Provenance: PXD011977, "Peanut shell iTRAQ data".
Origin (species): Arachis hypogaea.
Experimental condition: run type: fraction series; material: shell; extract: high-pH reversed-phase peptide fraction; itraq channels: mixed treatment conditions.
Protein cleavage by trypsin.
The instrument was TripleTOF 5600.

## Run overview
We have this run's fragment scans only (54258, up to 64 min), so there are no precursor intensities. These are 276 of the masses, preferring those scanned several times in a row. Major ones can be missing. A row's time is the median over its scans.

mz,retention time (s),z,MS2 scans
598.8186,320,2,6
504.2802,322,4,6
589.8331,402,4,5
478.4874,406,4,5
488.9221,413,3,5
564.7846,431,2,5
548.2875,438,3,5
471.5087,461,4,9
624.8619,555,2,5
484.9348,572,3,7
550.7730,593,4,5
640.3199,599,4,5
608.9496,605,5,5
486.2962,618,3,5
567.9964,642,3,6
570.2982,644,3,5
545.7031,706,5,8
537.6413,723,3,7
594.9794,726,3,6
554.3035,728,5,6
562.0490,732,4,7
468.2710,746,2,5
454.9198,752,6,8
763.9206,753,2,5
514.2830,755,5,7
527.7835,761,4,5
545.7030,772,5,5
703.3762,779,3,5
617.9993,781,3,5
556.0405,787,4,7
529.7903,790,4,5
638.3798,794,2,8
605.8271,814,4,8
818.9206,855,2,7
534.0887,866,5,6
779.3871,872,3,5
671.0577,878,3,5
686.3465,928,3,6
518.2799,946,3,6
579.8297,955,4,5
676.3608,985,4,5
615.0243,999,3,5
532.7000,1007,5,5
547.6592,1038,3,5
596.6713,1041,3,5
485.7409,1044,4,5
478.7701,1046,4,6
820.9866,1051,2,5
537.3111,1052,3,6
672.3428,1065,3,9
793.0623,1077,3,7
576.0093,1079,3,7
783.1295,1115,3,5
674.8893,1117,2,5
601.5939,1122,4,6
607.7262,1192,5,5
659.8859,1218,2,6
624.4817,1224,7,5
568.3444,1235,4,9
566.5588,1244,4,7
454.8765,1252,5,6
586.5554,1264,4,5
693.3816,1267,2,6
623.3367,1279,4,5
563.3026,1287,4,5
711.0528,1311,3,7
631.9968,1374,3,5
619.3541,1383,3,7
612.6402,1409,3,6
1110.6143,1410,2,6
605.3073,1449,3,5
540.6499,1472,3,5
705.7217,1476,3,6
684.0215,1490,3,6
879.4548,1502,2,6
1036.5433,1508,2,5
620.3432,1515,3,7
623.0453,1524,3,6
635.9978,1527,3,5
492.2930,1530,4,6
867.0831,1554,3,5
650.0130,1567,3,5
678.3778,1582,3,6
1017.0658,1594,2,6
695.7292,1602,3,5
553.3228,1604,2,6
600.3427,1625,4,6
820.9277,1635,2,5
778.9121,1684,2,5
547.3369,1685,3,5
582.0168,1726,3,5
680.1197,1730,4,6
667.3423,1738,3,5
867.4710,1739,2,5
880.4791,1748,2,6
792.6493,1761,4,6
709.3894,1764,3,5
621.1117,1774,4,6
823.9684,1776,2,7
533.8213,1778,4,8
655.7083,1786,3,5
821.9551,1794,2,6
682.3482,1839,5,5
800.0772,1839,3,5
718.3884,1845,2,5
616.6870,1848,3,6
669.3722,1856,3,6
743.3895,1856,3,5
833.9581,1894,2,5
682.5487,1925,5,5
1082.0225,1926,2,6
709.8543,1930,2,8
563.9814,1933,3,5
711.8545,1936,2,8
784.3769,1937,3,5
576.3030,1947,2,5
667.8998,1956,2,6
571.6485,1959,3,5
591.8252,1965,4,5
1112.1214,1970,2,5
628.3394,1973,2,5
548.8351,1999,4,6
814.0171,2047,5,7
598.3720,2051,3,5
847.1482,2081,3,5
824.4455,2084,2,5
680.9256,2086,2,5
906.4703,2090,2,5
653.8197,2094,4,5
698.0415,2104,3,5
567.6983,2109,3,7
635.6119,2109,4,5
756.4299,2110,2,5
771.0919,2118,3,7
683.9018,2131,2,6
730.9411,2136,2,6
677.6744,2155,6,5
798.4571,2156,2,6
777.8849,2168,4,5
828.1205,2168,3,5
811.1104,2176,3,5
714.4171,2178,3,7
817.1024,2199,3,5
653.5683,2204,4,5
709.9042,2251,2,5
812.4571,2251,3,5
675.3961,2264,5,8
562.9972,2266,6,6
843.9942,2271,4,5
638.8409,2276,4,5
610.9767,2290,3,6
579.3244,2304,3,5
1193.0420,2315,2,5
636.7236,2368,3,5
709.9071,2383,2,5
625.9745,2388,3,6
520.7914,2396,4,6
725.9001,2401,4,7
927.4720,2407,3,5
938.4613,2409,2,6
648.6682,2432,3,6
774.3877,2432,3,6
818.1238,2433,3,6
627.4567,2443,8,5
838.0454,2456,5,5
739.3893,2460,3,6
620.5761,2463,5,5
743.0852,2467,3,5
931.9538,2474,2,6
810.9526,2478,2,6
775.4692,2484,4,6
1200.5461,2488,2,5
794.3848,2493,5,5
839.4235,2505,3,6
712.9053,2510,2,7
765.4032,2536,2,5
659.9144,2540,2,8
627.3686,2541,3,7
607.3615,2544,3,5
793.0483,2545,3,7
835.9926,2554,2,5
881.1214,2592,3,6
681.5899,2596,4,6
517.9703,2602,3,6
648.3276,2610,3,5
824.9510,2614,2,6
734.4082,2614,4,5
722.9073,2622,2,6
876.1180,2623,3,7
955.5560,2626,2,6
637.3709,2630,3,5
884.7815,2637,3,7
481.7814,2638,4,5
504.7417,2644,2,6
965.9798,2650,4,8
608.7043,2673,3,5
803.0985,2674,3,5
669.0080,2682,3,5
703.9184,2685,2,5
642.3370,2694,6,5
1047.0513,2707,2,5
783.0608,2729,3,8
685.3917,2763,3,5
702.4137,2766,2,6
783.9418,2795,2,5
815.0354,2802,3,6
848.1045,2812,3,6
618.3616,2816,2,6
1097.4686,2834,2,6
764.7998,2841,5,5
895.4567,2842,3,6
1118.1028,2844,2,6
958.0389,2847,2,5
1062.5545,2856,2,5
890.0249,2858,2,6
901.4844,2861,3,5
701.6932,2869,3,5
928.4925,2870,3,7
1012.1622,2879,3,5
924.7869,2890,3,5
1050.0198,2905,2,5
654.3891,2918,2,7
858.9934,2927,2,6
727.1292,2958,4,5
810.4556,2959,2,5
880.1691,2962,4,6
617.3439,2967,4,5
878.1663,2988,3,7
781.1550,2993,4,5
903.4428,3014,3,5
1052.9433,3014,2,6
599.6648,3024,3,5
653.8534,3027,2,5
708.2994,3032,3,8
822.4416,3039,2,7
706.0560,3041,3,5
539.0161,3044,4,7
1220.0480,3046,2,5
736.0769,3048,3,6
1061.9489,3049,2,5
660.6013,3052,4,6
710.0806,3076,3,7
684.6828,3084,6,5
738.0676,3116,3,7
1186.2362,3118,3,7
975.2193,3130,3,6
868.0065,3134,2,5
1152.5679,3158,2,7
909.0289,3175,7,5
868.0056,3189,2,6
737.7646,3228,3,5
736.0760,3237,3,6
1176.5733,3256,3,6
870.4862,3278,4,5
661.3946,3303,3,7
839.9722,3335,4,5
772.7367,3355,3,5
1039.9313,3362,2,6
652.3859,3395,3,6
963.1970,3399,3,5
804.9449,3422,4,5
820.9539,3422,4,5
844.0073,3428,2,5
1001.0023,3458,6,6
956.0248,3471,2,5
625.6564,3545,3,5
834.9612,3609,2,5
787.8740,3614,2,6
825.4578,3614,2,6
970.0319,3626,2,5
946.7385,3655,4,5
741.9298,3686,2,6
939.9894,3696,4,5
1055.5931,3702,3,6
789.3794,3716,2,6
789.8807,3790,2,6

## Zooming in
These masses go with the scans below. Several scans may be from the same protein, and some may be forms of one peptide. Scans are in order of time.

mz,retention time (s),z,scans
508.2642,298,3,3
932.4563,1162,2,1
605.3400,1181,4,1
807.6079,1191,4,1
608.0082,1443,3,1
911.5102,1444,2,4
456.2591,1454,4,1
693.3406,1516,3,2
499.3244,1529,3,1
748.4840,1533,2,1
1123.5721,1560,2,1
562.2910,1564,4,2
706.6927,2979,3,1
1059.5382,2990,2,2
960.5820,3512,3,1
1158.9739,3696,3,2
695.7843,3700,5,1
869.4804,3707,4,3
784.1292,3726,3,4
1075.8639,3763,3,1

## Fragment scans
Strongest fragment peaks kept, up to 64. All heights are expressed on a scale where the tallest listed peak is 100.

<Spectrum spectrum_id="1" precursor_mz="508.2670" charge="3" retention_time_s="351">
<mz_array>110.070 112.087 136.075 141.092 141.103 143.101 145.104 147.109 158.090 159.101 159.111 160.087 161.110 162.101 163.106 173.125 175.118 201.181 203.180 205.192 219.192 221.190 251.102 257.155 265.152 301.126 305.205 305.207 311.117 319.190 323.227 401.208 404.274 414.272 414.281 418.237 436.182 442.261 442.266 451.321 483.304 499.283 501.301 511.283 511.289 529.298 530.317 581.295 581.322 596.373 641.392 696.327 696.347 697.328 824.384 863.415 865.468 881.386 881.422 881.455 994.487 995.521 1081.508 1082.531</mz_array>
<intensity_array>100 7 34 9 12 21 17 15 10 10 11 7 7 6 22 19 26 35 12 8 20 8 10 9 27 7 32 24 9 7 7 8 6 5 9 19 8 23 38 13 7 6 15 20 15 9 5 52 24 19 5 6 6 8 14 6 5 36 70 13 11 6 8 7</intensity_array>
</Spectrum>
Interpretation: [+304.2054]-HSIGGADYGSVR
Estimated confidence: confident
Peak assignments:
Imm-H 110.070
y5 581.295
b1 442.266
Imm-Y 136.075
b2^2 265.152
y1 175.118
y4 418.237
a2 501.301
b2-H2O 511.289
y8 824.384
y10 994.487
y1-NH3 158.090
b2 529.298
y2-NH3 257.155
a1 414.281
y4-NH3 401.208
y11 1081.508
Imm-R-NH3 112.087
y6 696.327

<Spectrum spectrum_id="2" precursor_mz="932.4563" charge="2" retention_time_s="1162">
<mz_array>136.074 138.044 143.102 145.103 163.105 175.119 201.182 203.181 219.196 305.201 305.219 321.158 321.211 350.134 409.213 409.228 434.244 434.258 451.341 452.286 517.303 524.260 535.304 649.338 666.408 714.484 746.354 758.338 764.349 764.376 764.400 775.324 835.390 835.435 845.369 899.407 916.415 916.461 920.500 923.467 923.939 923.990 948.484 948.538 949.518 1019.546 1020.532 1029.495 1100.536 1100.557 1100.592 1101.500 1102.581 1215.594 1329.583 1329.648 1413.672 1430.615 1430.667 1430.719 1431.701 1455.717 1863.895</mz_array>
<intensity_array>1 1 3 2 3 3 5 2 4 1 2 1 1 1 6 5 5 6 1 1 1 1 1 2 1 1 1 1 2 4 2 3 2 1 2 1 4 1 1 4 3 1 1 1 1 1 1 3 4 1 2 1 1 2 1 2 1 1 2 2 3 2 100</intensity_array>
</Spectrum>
Interpretation: [+304.2054]-ETNDAIASAYDAYR
Estimated confidence: confident
Peak assignments:
prec 1863.895
b1 434.258
y3 409.213
y8 916.415
y10 1100.536
prec-H2O^2 923.467
b4 764.376
y1 175.119
prec-NH3^2 923.939
y9 1029.495
b11 1455.717
b3 649.338
y13 1430.667
y7 845.369
y2-NH3 321.158
b2 535.304
y6 758.338
y8-NH3 899.407
b4-H2O 746.354
Imm-Y 136.074
b7 1019.546
a6 920.500
y12 1329.583
b6 948.484
internal-AYD 350.134
b2-H2O 517.303

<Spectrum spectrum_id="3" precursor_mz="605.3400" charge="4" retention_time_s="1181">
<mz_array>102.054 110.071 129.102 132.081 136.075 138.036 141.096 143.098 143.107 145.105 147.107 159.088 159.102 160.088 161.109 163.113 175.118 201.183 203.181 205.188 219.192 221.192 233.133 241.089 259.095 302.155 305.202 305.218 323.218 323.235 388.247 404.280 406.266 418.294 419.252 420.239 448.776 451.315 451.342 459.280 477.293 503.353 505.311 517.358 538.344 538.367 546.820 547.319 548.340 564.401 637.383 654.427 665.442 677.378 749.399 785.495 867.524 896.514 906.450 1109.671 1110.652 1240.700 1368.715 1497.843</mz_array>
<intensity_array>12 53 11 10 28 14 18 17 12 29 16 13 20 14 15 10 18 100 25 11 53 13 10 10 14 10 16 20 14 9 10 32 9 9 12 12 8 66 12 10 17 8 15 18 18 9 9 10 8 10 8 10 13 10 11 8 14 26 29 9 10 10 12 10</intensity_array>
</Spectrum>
Interpretation: [+304.2054]-VLHGGQLTEEEAQALSK[+304.2054]
Estimated confidence: confident
Peak assignments:
y1 451.315
Imm-H 110.071
b1 404.280
b6 896.514
b2 517.358
y2 538.344
b7^2 505.311
Imm-E 102.054
b11^2 749.399
b3 654.427
b8 1110.652
b8-NH3^2 547.319
b8-H2O^2 546.820

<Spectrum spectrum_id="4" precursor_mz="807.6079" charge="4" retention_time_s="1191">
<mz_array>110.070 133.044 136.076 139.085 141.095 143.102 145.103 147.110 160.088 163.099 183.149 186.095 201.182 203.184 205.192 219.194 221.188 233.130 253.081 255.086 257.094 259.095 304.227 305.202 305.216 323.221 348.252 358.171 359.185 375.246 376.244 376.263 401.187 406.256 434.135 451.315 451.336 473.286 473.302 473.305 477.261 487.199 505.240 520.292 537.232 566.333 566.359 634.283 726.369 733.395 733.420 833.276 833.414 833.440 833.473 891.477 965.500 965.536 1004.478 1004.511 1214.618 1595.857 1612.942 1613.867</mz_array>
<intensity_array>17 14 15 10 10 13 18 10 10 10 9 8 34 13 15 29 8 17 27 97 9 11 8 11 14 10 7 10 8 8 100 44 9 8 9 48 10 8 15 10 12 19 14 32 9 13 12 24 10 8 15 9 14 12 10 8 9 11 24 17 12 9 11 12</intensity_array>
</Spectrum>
Interpretation: [+304.2054]-APPYFEC[+57.0215]TC[+57.0215]GDTFDHC[+57.0215]PAAC[+57.0215]N[+0.9840]K[+304.2054]
Estimated confidence: fairly confident
Peak assignments:
b1 376.244
y1 451.315
internal-PPYFE 634.283
Imm-H 110.070
Imm-Y 136.076
b4 733.420
b2 473.302
internal-PPYF 505.240
Imm-C(cam) 133.044
y2 566.333
y3 726.369
y6 965.500
internal-TC[+57.0215]GD 434.135
internal-PYFE 537.232
a1 348.252

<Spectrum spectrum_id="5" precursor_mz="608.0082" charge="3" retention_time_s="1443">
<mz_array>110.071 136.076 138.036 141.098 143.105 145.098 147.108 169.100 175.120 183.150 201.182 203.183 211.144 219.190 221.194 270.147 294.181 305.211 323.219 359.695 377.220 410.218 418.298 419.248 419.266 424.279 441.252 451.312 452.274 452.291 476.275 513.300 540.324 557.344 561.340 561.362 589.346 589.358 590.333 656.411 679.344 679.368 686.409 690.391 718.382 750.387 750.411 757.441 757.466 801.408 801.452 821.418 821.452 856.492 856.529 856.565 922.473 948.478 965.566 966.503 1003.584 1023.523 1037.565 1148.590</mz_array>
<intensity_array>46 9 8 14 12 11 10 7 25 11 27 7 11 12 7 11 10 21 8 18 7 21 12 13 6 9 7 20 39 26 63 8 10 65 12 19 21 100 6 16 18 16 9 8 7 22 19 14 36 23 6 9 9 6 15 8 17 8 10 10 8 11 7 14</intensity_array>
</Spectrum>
Interpretation: [+304.2054]-FHETFVTVPATIR
Estimated confidence: confident
Peak assignments:
y5 557.344
Imm-H 110.071
b1 452.274
y7 757.466
y1 175.120
b4-H2O 801.408
b4^2 410.218
b2 589.346
cleaved tag 305.211
b3^2 359.695
y6 656.411
y8 856.529
b7-H2O 1148.590
a2 561.340
internal-PAT 270.147
y5-NH3 540.324
b5 966.503
a1 424.279
y9 1003.584
a3 690.391
b5-H2O 948.478
b3 718.382

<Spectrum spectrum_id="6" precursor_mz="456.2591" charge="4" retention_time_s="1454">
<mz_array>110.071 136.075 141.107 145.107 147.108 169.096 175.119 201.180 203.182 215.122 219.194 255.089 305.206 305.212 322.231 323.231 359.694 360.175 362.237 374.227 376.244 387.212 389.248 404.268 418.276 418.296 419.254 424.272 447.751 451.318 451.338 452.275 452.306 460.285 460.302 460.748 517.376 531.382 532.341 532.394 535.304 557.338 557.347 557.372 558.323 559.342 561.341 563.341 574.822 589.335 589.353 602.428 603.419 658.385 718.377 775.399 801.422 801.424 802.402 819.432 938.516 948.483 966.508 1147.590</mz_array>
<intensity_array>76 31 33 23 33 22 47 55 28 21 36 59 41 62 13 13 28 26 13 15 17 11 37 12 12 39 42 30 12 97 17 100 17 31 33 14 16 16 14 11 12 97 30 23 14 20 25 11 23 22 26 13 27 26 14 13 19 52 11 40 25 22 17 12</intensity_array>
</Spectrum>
The same neutral mass as scan 5, at another charge and at about the same time. Recurring here: that scan's b1, b2, b3, b3^2, b5, y1 and y5.
Interpretation: [+304.2054]-FHETFVTVPATIR
Estimated confidence: confident
Peak assignments:
b1 452.275
y5 557.338
Imm-H 110.071
cleaved tag 305.212
y1 175.119
b4 819.432
y3 389.248
y4 460.285
b3^2 359.694
a2 561.341
b2 589.335
b5-H2O 948.483
b4-H2O 801.422
b5 966.508
b3 718.377

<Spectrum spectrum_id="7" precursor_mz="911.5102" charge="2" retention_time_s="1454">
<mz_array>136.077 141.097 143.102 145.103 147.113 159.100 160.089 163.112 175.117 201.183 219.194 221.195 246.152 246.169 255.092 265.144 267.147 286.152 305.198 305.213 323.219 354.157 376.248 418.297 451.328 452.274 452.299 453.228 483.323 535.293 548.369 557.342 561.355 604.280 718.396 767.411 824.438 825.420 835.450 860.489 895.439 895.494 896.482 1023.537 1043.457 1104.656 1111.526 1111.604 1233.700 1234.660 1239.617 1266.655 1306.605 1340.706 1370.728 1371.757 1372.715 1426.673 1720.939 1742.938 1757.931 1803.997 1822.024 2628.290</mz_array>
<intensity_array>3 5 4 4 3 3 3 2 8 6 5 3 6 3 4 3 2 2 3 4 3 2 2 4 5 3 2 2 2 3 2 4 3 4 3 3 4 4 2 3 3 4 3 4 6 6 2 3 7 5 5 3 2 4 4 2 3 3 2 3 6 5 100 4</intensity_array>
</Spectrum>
Same neutral mass as scan 6, in a different charge state and at about the same time. Recurring here: that scan's b1, y1 and y5.
Interpretation: [+304.2054]-FHETFVTVPATIR
Estimated confidence: fairly confident
Peak assignments:
prec 1822.024
y1 175.117
y11 1233.700
y10 1104.656
cleaved tag 305.213
y12 1370.728
y5 557.342
b3 718.396
a2 561.355
b1 452.274

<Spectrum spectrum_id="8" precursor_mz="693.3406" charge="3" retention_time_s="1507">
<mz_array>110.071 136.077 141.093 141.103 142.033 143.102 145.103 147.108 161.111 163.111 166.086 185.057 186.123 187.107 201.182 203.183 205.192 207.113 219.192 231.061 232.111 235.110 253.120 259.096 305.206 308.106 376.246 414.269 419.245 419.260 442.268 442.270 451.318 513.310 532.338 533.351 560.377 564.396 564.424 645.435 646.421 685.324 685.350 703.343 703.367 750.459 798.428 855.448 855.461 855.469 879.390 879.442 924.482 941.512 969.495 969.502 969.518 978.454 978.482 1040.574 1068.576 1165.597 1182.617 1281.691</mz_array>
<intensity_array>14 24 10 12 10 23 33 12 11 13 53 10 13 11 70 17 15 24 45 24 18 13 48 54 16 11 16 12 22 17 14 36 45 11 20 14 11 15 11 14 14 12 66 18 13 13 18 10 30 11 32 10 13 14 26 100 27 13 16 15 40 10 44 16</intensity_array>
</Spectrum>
Interpretation: [+304.2054]-HAGDLGNVNVGDDGTVSF
Estimated confidence: confident
Peak assignments:
b7 969.502
b4 685.350
y1 166.086
y2 253.120
b9 1182.617
b8 1068.576
b1 442.270
b6 855.461
b5 798.428
b10 1281.691
a8 1040.574
Imm-H 110.071
a7 941.512
y2-H2O 235.110
a1 414.269
b2 513.310
b9-NH3 1165.597

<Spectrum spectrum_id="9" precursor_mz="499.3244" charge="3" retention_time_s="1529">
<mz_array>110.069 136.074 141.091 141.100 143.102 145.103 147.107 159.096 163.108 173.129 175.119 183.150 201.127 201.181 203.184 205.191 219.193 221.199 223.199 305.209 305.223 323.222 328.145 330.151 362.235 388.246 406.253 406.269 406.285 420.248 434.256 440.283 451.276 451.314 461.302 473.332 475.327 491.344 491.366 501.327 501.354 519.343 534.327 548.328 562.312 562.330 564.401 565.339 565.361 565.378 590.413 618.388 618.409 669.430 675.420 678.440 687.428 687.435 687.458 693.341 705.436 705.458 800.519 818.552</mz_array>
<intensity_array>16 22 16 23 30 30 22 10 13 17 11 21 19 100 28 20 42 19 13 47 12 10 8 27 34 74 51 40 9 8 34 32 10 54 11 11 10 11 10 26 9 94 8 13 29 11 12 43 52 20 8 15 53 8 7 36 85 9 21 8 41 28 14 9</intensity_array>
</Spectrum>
Interpretation: [+304.2054]-TLVSLINK[+304.2054]
Estimated confidence: confident
Peak assignments:
b2 519.343
y1 451.314
b3 618.409
y2 565.361
b1 406.253
cleaved tag 305.209
b4 705.436
y3 678.440
b2-H2O 501.327
b5-H2O 800.519
y2-NH3 548.328
a2 491.344
b4-H2O 687.435
a3 590.413

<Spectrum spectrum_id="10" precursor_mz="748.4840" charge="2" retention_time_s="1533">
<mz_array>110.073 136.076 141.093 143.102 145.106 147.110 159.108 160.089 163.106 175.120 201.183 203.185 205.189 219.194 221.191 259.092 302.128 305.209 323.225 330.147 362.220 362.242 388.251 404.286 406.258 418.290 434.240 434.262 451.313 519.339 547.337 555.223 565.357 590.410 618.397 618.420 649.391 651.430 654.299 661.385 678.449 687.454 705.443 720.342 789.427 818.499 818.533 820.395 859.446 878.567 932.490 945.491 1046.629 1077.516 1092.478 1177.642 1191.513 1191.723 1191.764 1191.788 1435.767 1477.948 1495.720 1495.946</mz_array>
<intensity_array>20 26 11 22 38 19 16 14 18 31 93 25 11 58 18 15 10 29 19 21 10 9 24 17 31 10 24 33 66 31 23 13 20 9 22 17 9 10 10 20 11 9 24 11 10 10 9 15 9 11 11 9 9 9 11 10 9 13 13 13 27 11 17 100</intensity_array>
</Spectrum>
Same neutral mass as scan 9, in a different charge state and at about the same time. The peaks in common include that scan's b1, b2, b3, b4, y1, y2 and y3.
Interpretation: [+304.2054]-TLVSLINK[+304.2054]
Estimated confidence: confident
Peak assignments:
y1 451.313
b2 519.339
b1 406.258
b4 705.443
y2 565.357
b3 618.420
y3 678.449
y5 878.567
a3 590.410
b5 818.533

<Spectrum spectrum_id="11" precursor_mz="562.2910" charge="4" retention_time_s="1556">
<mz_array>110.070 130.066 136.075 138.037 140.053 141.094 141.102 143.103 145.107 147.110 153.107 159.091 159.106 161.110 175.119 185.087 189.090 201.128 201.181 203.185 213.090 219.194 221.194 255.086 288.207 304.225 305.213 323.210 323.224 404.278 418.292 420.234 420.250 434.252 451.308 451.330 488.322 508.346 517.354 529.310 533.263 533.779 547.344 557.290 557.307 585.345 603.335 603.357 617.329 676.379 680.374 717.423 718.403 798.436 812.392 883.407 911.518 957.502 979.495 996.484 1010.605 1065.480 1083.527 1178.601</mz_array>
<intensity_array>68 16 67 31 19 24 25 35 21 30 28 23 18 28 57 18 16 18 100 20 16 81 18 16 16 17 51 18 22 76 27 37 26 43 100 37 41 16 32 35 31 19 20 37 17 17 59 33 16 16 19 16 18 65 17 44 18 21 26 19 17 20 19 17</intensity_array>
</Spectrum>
Interpretation: [+304.2054]-DHPDNLSLAGDGFDTVIR
Estimated confidence: confident
Peak assignments:
Imm-H 110.070
y1 175.119
cleaved tag 305.213
b5 883.407
y4 488.322
b1 420.234
a2 529.310
y5 603.357
b7-H2O^2 533.263
y9 979.495
b7 1083.527
y5-H2O 585.345
b8-H2O 1178.601
b2 557.307
y2 288.207

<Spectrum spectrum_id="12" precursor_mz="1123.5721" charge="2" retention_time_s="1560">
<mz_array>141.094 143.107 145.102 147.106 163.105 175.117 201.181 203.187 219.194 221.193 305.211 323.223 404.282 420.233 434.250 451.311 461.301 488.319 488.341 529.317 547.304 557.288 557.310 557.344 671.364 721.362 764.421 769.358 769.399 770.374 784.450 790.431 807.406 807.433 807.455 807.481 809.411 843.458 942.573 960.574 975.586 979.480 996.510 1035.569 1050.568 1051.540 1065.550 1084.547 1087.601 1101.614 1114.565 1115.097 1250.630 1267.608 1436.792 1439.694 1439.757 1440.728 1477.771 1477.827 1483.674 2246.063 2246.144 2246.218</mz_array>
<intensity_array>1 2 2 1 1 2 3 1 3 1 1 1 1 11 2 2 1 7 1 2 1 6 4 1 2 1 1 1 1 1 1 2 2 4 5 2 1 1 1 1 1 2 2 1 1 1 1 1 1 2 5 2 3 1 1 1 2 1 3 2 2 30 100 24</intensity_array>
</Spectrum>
Same neutral mass as scan 11, at another charge and at about the same time. Recurring here: scan 11's b1, y1, y4 and y9.
Interpretation: [+304.2054]-DHPDNLSLAGDGFDTVIR
Estimated confidence: fairly confident
Peak assignments:
b1 420.233
y4 488.319
b2 557.288
prec-H2O^2 1114.565
y7 807.433
y14 1477.771
y12 1250.630
y1 175.117
b6 996.510
y9 979.480
b11 1439.694
cleaved tag 305.211

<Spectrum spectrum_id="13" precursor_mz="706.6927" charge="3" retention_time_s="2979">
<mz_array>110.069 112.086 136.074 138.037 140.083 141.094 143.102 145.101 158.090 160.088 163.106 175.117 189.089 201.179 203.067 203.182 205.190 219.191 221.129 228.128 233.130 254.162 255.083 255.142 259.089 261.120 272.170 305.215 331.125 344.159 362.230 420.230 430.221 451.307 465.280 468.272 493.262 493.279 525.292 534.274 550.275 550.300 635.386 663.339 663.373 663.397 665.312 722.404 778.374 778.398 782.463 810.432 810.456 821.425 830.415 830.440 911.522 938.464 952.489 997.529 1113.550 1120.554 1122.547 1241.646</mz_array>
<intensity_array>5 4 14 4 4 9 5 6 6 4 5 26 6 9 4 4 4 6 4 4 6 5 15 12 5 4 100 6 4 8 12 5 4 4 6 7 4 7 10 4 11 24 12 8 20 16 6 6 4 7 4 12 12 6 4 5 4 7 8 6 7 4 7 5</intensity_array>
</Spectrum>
Interpretation: [+304.2054]-GMGLFTSDQVLFMDPR
Estimated confidence: confident
Peak assignments:
y2 272.170
y1 175.117
b3 550.300
b4 663.373
y2-NH3 255.142
b1 362.230
b5 810.456
a4 635.386
b8 1113.550
y6 778.398
b2 493.279
a2 465.280
y1-NH3 158.090
internal-TS 189.089
y5 665.312
cleaved tag 305.215
y2-H2O 254.162
internal-SDQ 331.125
a5 782.463
internal-SD 203.067
y9 1120.554
Imm-R-NH3 112.086

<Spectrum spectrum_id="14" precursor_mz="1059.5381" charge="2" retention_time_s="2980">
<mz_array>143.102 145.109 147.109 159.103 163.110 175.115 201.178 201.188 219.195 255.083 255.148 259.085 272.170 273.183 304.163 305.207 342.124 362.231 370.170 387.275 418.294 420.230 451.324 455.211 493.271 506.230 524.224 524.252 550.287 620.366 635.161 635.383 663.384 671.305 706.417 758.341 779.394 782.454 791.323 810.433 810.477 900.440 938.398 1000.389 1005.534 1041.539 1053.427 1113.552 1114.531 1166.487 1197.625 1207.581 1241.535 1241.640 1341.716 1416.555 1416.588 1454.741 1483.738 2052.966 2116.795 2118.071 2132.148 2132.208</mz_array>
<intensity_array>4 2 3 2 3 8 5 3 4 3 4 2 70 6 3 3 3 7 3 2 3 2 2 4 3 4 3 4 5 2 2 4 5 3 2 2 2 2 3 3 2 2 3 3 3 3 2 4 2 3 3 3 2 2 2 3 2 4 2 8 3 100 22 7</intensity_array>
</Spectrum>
Same neutral mass as scan 13, in a different charge state and at about the same time. Recurring here: scan 13's b1, b2, b3, b4, b8, y1 and y2.
Interpretation: [+304.2054]-GMGLFTSDQVLFMDPR
Estimated confidence: confident
Peak assignments:
y2 272.170
y1 175.115
b1 362.231
b4 663.384
b3 550.287
a4 635.383
b8 1113.552
y2-NH3 255.148
y10 1207.581
b2 493.271
b5 810.433
y3-NH3 370.170
y8 1005.534
a5 782.454

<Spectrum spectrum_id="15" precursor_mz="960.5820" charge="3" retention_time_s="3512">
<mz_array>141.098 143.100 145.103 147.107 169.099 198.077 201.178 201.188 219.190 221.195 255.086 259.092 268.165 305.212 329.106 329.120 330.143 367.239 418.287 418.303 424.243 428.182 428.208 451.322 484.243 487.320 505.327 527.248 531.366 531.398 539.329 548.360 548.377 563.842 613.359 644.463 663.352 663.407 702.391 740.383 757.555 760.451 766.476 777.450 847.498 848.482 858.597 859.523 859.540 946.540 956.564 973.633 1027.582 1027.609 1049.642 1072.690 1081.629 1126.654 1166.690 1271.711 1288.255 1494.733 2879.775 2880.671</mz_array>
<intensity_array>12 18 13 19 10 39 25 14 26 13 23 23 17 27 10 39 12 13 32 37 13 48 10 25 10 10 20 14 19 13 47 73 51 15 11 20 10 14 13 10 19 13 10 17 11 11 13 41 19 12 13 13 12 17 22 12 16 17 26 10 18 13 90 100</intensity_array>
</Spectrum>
Interpretation: [+304.2054]-LILLTDVAGILENK[+304.2054]DDPK[+304.2054]
Estimated confidence: confident
Peak assignments:
y2 548.377
b1 418.303
b16^2 1166.690
y1 451.322
b3 644.463
b4 757.555
y3 663.407
b5 858.597
b6 973.633
b7 1072.690

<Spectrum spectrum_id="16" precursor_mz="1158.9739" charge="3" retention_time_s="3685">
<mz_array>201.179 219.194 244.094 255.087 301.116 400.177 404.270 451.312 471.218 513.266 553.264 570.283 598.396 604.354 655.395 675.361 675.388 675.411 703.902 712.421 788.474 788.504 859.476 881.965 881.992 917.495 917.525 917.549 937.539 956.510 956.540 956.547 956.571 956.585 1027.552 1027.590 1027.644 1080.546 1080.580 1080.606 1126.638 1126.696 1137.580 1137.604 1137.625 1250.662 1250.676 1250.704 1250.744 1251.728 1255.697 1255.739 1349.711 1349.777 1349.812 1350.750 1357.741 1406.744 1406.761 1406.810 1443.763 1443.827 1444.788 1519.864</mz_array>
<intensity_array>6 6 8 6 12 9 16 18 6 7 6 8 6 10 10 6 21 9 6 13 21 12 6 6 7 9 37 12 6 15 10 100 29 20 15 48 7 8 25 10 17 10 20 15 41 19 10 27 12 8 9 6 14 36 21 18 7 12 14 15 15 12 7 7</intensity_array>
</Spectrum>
Interpretation: [+304.2054]-VAEALEYGLVGINEGVISTEVAPFGGFK[+304.2054]
Estimated confidence: confident
Peak assignments:
y6 956.547
y7 1027.590
b6 917.525
b10 1349.777
b9 1250.704
b7 1080.580
b4 675.388
b5 788.474
y1 451.312
y8 1126.638
b8 1137.604
y11 1443.763
b11 1406.761
y4 712.421
b3 604.354
y3 655.395
y9 1255.697
internal-NEGV 400.177
internal-NE 244.094
b12 1519.864
y5 859.476
y2 598.396

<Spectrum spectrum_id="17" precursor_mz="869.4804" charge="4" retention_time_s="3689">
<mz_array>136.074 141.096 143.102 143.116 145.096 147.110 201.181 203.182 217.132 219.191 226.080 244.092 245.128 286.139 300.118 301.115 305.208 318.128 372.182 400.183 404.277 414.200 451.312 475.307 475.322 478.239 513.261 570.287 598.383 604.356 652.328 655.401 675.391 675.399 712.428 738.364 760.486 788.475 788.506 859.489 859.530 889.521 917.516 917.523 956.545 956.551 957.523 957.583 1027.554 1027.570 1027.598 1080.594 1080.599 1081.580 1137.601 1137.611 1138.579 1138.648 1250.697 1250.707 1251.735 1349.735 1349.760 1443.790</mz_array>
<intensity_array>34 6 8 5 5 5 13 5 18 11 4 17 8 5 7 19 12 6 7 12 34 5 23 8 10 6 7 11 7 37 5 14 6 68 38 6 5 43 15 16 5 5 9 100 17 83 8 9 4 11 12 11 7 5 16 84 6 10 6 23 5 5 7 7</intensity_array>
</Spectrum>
The same neutral mass as scan 16, in a different charge state and at about the same time. The peaks in common include that scan's y1, y2, y3, y4, y5, y6, y7 and y11.
Interpretation: [+304.2054]-VAEALEYGLVGINEGVISTEVAPFGGFK[+304.2054]
Estimated confidence: confident
Peak assignments:
b6 917.523
b8 1137.611
y6 956.551
b4 675.399
b5 788.475
y4 712.428
b3 604.356
Imm-Y 136.074
b1 404.277
y1 451.312
internal-NEG 301.115
internal-PF-CO 217.132
internal-NE 244.092
y5 859.489
y3 655.401
internal-NEGV 400.183
y7 1027.598
b7 1080.594
b2 475.322
internal-PF 245.128
y2 598.383
internal-STE-H2O 300.118
y11 1443.790
b10 1349.760
b9 1250.697
internal-STE 318.128
internal-GINE 414.200
internal-EGV 286.139
a5 760.486
internal-NE-H2O 226.080

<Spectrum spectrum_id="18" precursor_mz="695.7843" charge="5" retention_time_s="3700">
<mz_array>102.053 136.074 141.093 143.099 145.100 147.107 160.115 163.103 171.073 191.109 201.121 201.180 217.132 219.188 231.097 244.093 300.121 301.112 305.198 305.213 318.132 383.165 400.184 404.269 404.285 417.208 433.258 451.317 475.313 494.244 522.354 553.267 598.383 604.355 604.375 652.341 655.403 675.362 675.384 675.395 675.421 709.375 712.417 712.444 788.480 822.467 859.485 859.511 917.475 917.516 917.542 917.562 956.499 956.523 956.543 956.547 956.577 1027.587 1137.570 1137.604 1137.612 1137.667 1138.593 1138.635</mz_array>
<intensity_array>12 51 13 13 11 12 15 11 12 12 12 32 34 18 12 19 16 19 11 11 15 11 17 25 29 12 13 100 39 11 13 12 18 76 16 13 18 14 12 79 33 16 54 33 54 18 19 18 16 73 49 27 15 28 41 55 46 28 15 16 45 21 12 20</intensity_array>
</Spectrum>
Same neutral mass as scan 17, at another charge and at about the same time. The peaks in common include that scan's b6, b8, y1, y2, y3, y4, y6 and y7.
Interpretation: [+304.2054]-VAEALEYGLVGINEGVISTEVAPFGGFK[+304.2054]
Estimated confidence: confident
Peak assignments:
y1 451.317
b4 675.395
b3 604.355
b6 917.516
y6 956.547
b5 788.480
y4 712.417
Imm-Y 136.074
b8 1137.612
b2 475.313
b1 404.285
y7 1027.587
internal-NE 244.093
internal-NEG 301.112
y3 655.403
y5 859.511
y2 598.383
internal-NEGV 400.184
Imm-E 102.053
internal-TE 231.097
internal-IS 201.121
cleaved tag 305.213

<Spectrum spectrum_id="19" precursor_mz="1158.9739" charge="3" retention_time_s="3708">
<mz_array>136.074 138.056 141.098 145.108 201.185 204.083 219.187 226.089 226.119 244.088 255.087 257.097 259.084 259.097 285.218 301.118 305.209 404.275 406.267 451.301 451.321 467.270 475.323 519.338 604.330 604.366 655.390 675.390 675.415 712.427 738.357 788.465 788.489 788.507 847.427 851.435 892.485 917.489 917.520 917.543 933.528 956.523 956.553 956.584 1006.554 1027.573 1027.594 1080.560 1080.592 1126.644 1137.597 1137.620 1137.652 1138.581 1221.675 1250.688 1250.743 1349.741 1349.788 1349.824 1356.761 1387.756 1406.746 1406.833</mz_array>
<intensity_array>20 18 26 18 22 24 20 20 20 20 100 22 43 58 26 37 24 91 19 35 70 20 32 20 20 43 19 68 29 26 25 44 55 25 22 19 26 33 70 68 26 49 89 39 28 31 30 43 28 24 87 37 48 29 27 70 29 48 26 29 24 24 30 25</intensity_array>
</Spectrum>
The same precursor as scan 16 and at about the same time. Shared peaks include that scan's b7, b8, b9, y1, y4, y6, y7 and y8.
Interpretation: [+304.2054]-VAEALEYGLVGINEGVISTEVAPFGGFK[+304.2054]
Estimated confidence: confident
Peak assignments:
b1 404.275
y6 956.553
y1 451.321
b6 917.520
b9 1250.688
b4 675.390
b5 788.489
b10 1349.741
b3 604.366
internal-NEG 301.118
b8 1137.620
b2 475.323
y7 1027.594
b7 1080.592
y4 712.427
y10 1356.761
y8 1126.644
Imm-Y 136.074

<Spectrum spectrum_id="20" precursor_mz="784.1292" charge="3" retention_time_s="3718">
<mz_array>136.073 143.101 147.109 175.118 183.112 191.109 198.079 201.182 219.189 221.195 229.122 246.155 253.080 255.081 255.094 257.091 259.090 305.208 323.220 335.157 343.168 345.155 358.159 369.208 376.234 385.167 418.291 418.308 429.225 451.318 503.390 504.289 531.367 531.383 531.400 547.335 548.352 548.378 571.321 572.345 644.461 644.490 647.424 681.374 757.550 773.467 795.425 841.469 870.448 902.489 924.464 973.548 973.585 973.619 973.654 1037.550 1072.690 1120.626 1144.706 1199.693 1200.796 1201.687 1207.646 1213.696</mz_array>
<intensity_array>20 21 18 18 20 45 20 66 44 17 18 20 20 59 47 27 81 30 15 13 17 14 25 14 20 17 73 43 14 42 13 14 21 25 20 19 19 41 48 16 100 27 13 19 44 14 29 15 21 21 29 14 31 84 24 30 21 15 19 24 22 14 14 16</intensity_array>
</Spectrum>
Relative to scan 15, the neutral mass is about 529.36 Da lighter. The peaks in common include scan 15's b3, b4, b6 and b7.
Interpretation: [+304.2054]-LILLTDVAGILENK[+304.2054]DD
Estimated confidence: confident
Peak assignments:
b3 644.461
b6 973.619
b1 418.291
b4 757.550
y6 1037.550
y4 795.425
y5 924.464
b2 531.383
b7 1072.690
y3 681.374
y8 1207.646
a2 503.390

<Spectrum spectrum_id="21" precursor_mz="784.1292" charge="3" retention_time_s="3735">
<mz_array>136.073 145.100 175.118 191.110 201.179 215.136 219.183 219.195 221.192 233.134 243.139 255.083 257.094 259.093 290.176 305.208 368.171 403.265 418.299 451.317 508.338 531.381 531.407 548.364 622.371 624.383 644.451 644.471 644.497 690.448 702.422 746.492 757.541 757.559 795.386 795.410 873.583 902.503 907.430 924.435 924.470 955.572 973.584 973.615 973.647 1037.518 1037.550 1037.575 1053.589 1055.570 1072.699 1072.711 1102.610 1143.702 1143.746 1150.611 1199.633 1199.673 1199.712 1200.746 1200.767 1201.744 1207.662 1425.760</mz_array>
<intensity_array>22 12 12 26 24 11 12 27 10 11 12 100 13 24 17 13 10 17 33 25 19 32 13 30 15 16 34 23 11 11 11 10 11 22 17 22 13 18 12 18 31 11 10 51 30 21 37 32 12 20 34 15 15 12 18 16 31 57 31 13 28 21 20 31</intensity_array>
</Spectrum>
Same precursor as scan 20 and at about the same time. The peaks in common include scan 20's b3, b4, b6, b7, y4, y5, y6 and y8.
Interpretation: [+304.2054]-LILLTDVAGILENK[+304.2054]DD
Estimated confidence: confident
Peak assignments:
b6 973.615
y6 1037.550
b7 1072.699
b1 418.299
b2 531.381
y5 924.470
b3 644.471
y4 795.410
y8 1207.662
b8 1143.746
y7 1150.611
b9 1200.746
y5-NH3 907.430
b4 757.541

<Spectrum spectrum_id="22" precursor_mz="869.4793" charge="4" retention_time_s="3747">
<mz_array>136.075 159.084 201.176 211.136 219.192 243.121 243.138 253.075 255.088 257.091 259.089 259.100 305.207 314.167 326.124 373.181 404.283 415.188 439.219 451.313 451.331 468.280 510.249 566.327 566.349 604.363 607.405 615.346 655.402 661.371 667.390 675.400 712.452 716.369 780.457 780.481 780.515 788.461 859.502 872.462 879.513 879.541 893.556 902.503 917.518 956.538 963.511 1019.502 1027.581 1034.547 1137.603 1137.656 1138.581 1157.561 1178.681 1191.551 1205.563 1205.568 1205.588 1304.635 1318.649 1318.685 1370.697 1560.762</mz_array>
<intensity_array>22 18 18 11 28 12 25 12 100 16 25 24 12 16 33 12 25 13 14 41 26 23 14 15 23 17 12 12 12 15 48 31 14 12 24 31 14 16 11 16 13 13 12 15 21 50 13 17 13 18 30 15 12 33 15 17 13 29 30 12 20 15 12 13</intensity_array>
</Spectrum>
The same neutral mass as scan 18, at another charge. Recurring here: that scan's b4, b6, b8, y1, y3, y5, y6 and y7.
Interpretation: [+304.2054]-VAEALEYGLVGINEGVISTEVAPFGGFK[+304.2054]
Estimated confidence: fairly confident
Peak assignments:
y6 956.538
y1 451.313
b4 675.400
b8 1137.603
b1 404.283
Imm-Y 136.075
b6 917.518
b3 604.363
internal-EAL 314.167
y7 1027.581
y3 655.402
y5 859.502

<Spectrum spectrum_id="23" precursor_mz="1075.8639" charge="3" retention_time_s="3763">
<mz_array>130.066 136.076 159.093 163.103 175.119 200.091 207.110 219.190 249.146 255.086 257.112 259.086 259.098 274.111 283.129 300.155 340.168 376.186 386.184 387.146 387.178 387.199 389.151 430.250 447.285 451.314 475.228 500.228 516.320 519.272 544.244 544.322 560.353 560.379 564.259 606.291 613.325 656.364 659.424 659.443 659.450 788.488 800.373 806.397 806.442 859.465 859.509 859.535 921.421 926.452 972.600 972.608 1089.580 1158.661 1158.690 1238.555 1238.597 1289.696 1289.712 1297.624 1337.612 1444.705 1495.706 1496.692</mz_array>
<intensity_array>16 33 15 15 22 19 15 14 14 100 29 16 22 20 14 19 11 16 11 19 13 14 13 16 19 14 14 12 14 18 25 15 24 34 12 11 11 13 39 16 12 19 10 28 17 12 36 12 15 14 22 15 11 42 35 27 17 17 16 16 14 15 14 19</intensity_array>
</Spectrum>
Interpretation: [+304.2054]-AAIVEAIDAMAELGAGTVTTDDSLSGTWR
Estimated confidence: fairly confident
Peak assignments:
b9 1158.661
b6 859.509
b3 560.379
y11 1238.555
b7 972.600
y1 175.119
b5 788.488
internal-VEA 300.155
b2 447.285
y4 519.272
b4 659.443
b10 1289.712
Imm-W 159.093
y14 1495.706
y12 1337.612
internal-DAMA 389.151
y5 606.291

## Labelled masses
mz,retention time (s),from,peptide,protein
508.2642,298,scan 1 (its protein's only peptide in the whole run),[+304.2054]-HSIGGADYGSVR,L-arabinokinase (A0A444YUF6) (rests on one peptide)
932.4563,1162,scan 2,[+304.2054]-ETNDAIASAYDAYR,Succinate-semialdehyde dehydrogenase (A0A445CEU3)
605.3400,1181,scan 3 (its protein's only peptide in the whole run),[+304.2054]-VLHGGQLTEEEAQALSK[+304.2054],DUF4057 domain-containing protein (A0A445B915) (rests on one peptide)
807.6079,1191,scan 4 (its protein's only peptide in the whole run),[+304.2054]-APPYFEC[+57.0215]TC[+57.0215]GDTFDHC[+57.0215]PAAC[+57.0215]N[+0.9840]K[+304.2054],Bowman-Birk type proteinase inhibitor B-II (P01067) (rests on one peptide)
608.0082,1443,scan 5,[+304.2054]-FHETFVTVPATIR,Peroxidase (A0A444ZAI4)
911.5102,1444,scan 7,[+304.2054]-FHETFVTVPATIR,Peroxidase (A0A444ZAI4)
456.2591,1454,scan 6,[+304.2054]-FHETFVTVPATIR,Peroxidase (A0A444ZAI4)
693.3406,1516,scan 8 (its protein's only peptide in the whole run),[+304.2054]-HAGDLGNVNVGDDGTVSF,Superoxide dismutase [Cu-Zn] (Q1HDS7) (rests on one peptide)
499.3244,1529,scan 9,[+304.2054]-TLVSLINK[+304.2054],acetylglutamate kinase (A0A444XYC4)
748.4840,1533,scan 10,[+304.2054]-TLVSLINK[+304.2054],acetylglutamate kinase (A0A444XYC4)
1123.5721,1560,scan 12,[+304.2054]-DHPDNLSLAGDGFDTVIR,Peroxidase (A0A444ZAI4)
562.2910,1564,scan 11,[+304.2054]-DHPDNLSLAGDGFDTVIR,Peroxidase (A0A444ZAI4)
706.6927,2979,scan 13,[+304.2054]-GMGLFTSDQVLFMDPR,Peroxidase (A0A444ZAI4)
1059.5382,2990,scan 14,[+304.2054]-GMGLFTSDQVLFMDPR,Peroxidase (A0A444ZAI4)
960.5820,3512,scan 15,[+304.2054]-LILLTDVAGILENK[+304.2054]DDPK[+304.2054],acetylglutamate kinase (A0A444XYC4)
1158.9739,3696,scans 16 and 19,[+304.2054]-VAEALEYGLVGINEGVISTEVAPFGGFK[+304.2054],Succinate-semialdehyde dehydrogenase (A0A445CEU3)
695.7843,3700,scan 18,[+304.2054]-VAEALEYGLVGINEGVISTEVAPFGGFK[+304.2054],Succinate-semialdehyde dehydrogenase (A0A445CEU3)
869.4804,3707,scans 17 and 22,[+304.2054]-VAEALEYGLVGINEGVISTEVAPFGGFK[+304.2054],Succinate-semialdehyde dehydrogenase (A0A445CEU3)
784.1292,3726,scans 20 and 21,[+304.2054]-LILLTDVAGILENK[+304.2054]DD,acetylglutamate kinase (A0A444XYC4)
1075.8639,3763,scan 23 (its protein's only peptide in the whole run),[+304.2054]-AAIVEAIDAMAELGAGTVTTDDSLSGTWR,Plastid lipid-associated protein/fibrillin conserved domain-containing protein (A0A445CV10) (rests on one peptide)

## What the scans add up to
- Scans 2, 16, 17, 18, 19 and 22: 2 peptides of Succinate-semialdehyde dehydrogenase (Ahy_A07g035935, A0A445CEU3). These scans cover residues 102-115 and 482-509 of its 539 residues.
- Scans 5, 6, 7, 11, 12, 13 and 14: 3 peptides of Peroxidase (Ahy_B05g079661, A0A444ZAI4). These scans cover residues 49-61, 89-106 and 265-280 of its 326 residues.
- Scans 9, 10, 15, 20 and 21: 3 peptides of acetylglutamate kinase (Ahy_B08g089610, A0A444XYC4). These scans cover residues 169-176 and 261-278 of its 347 residues.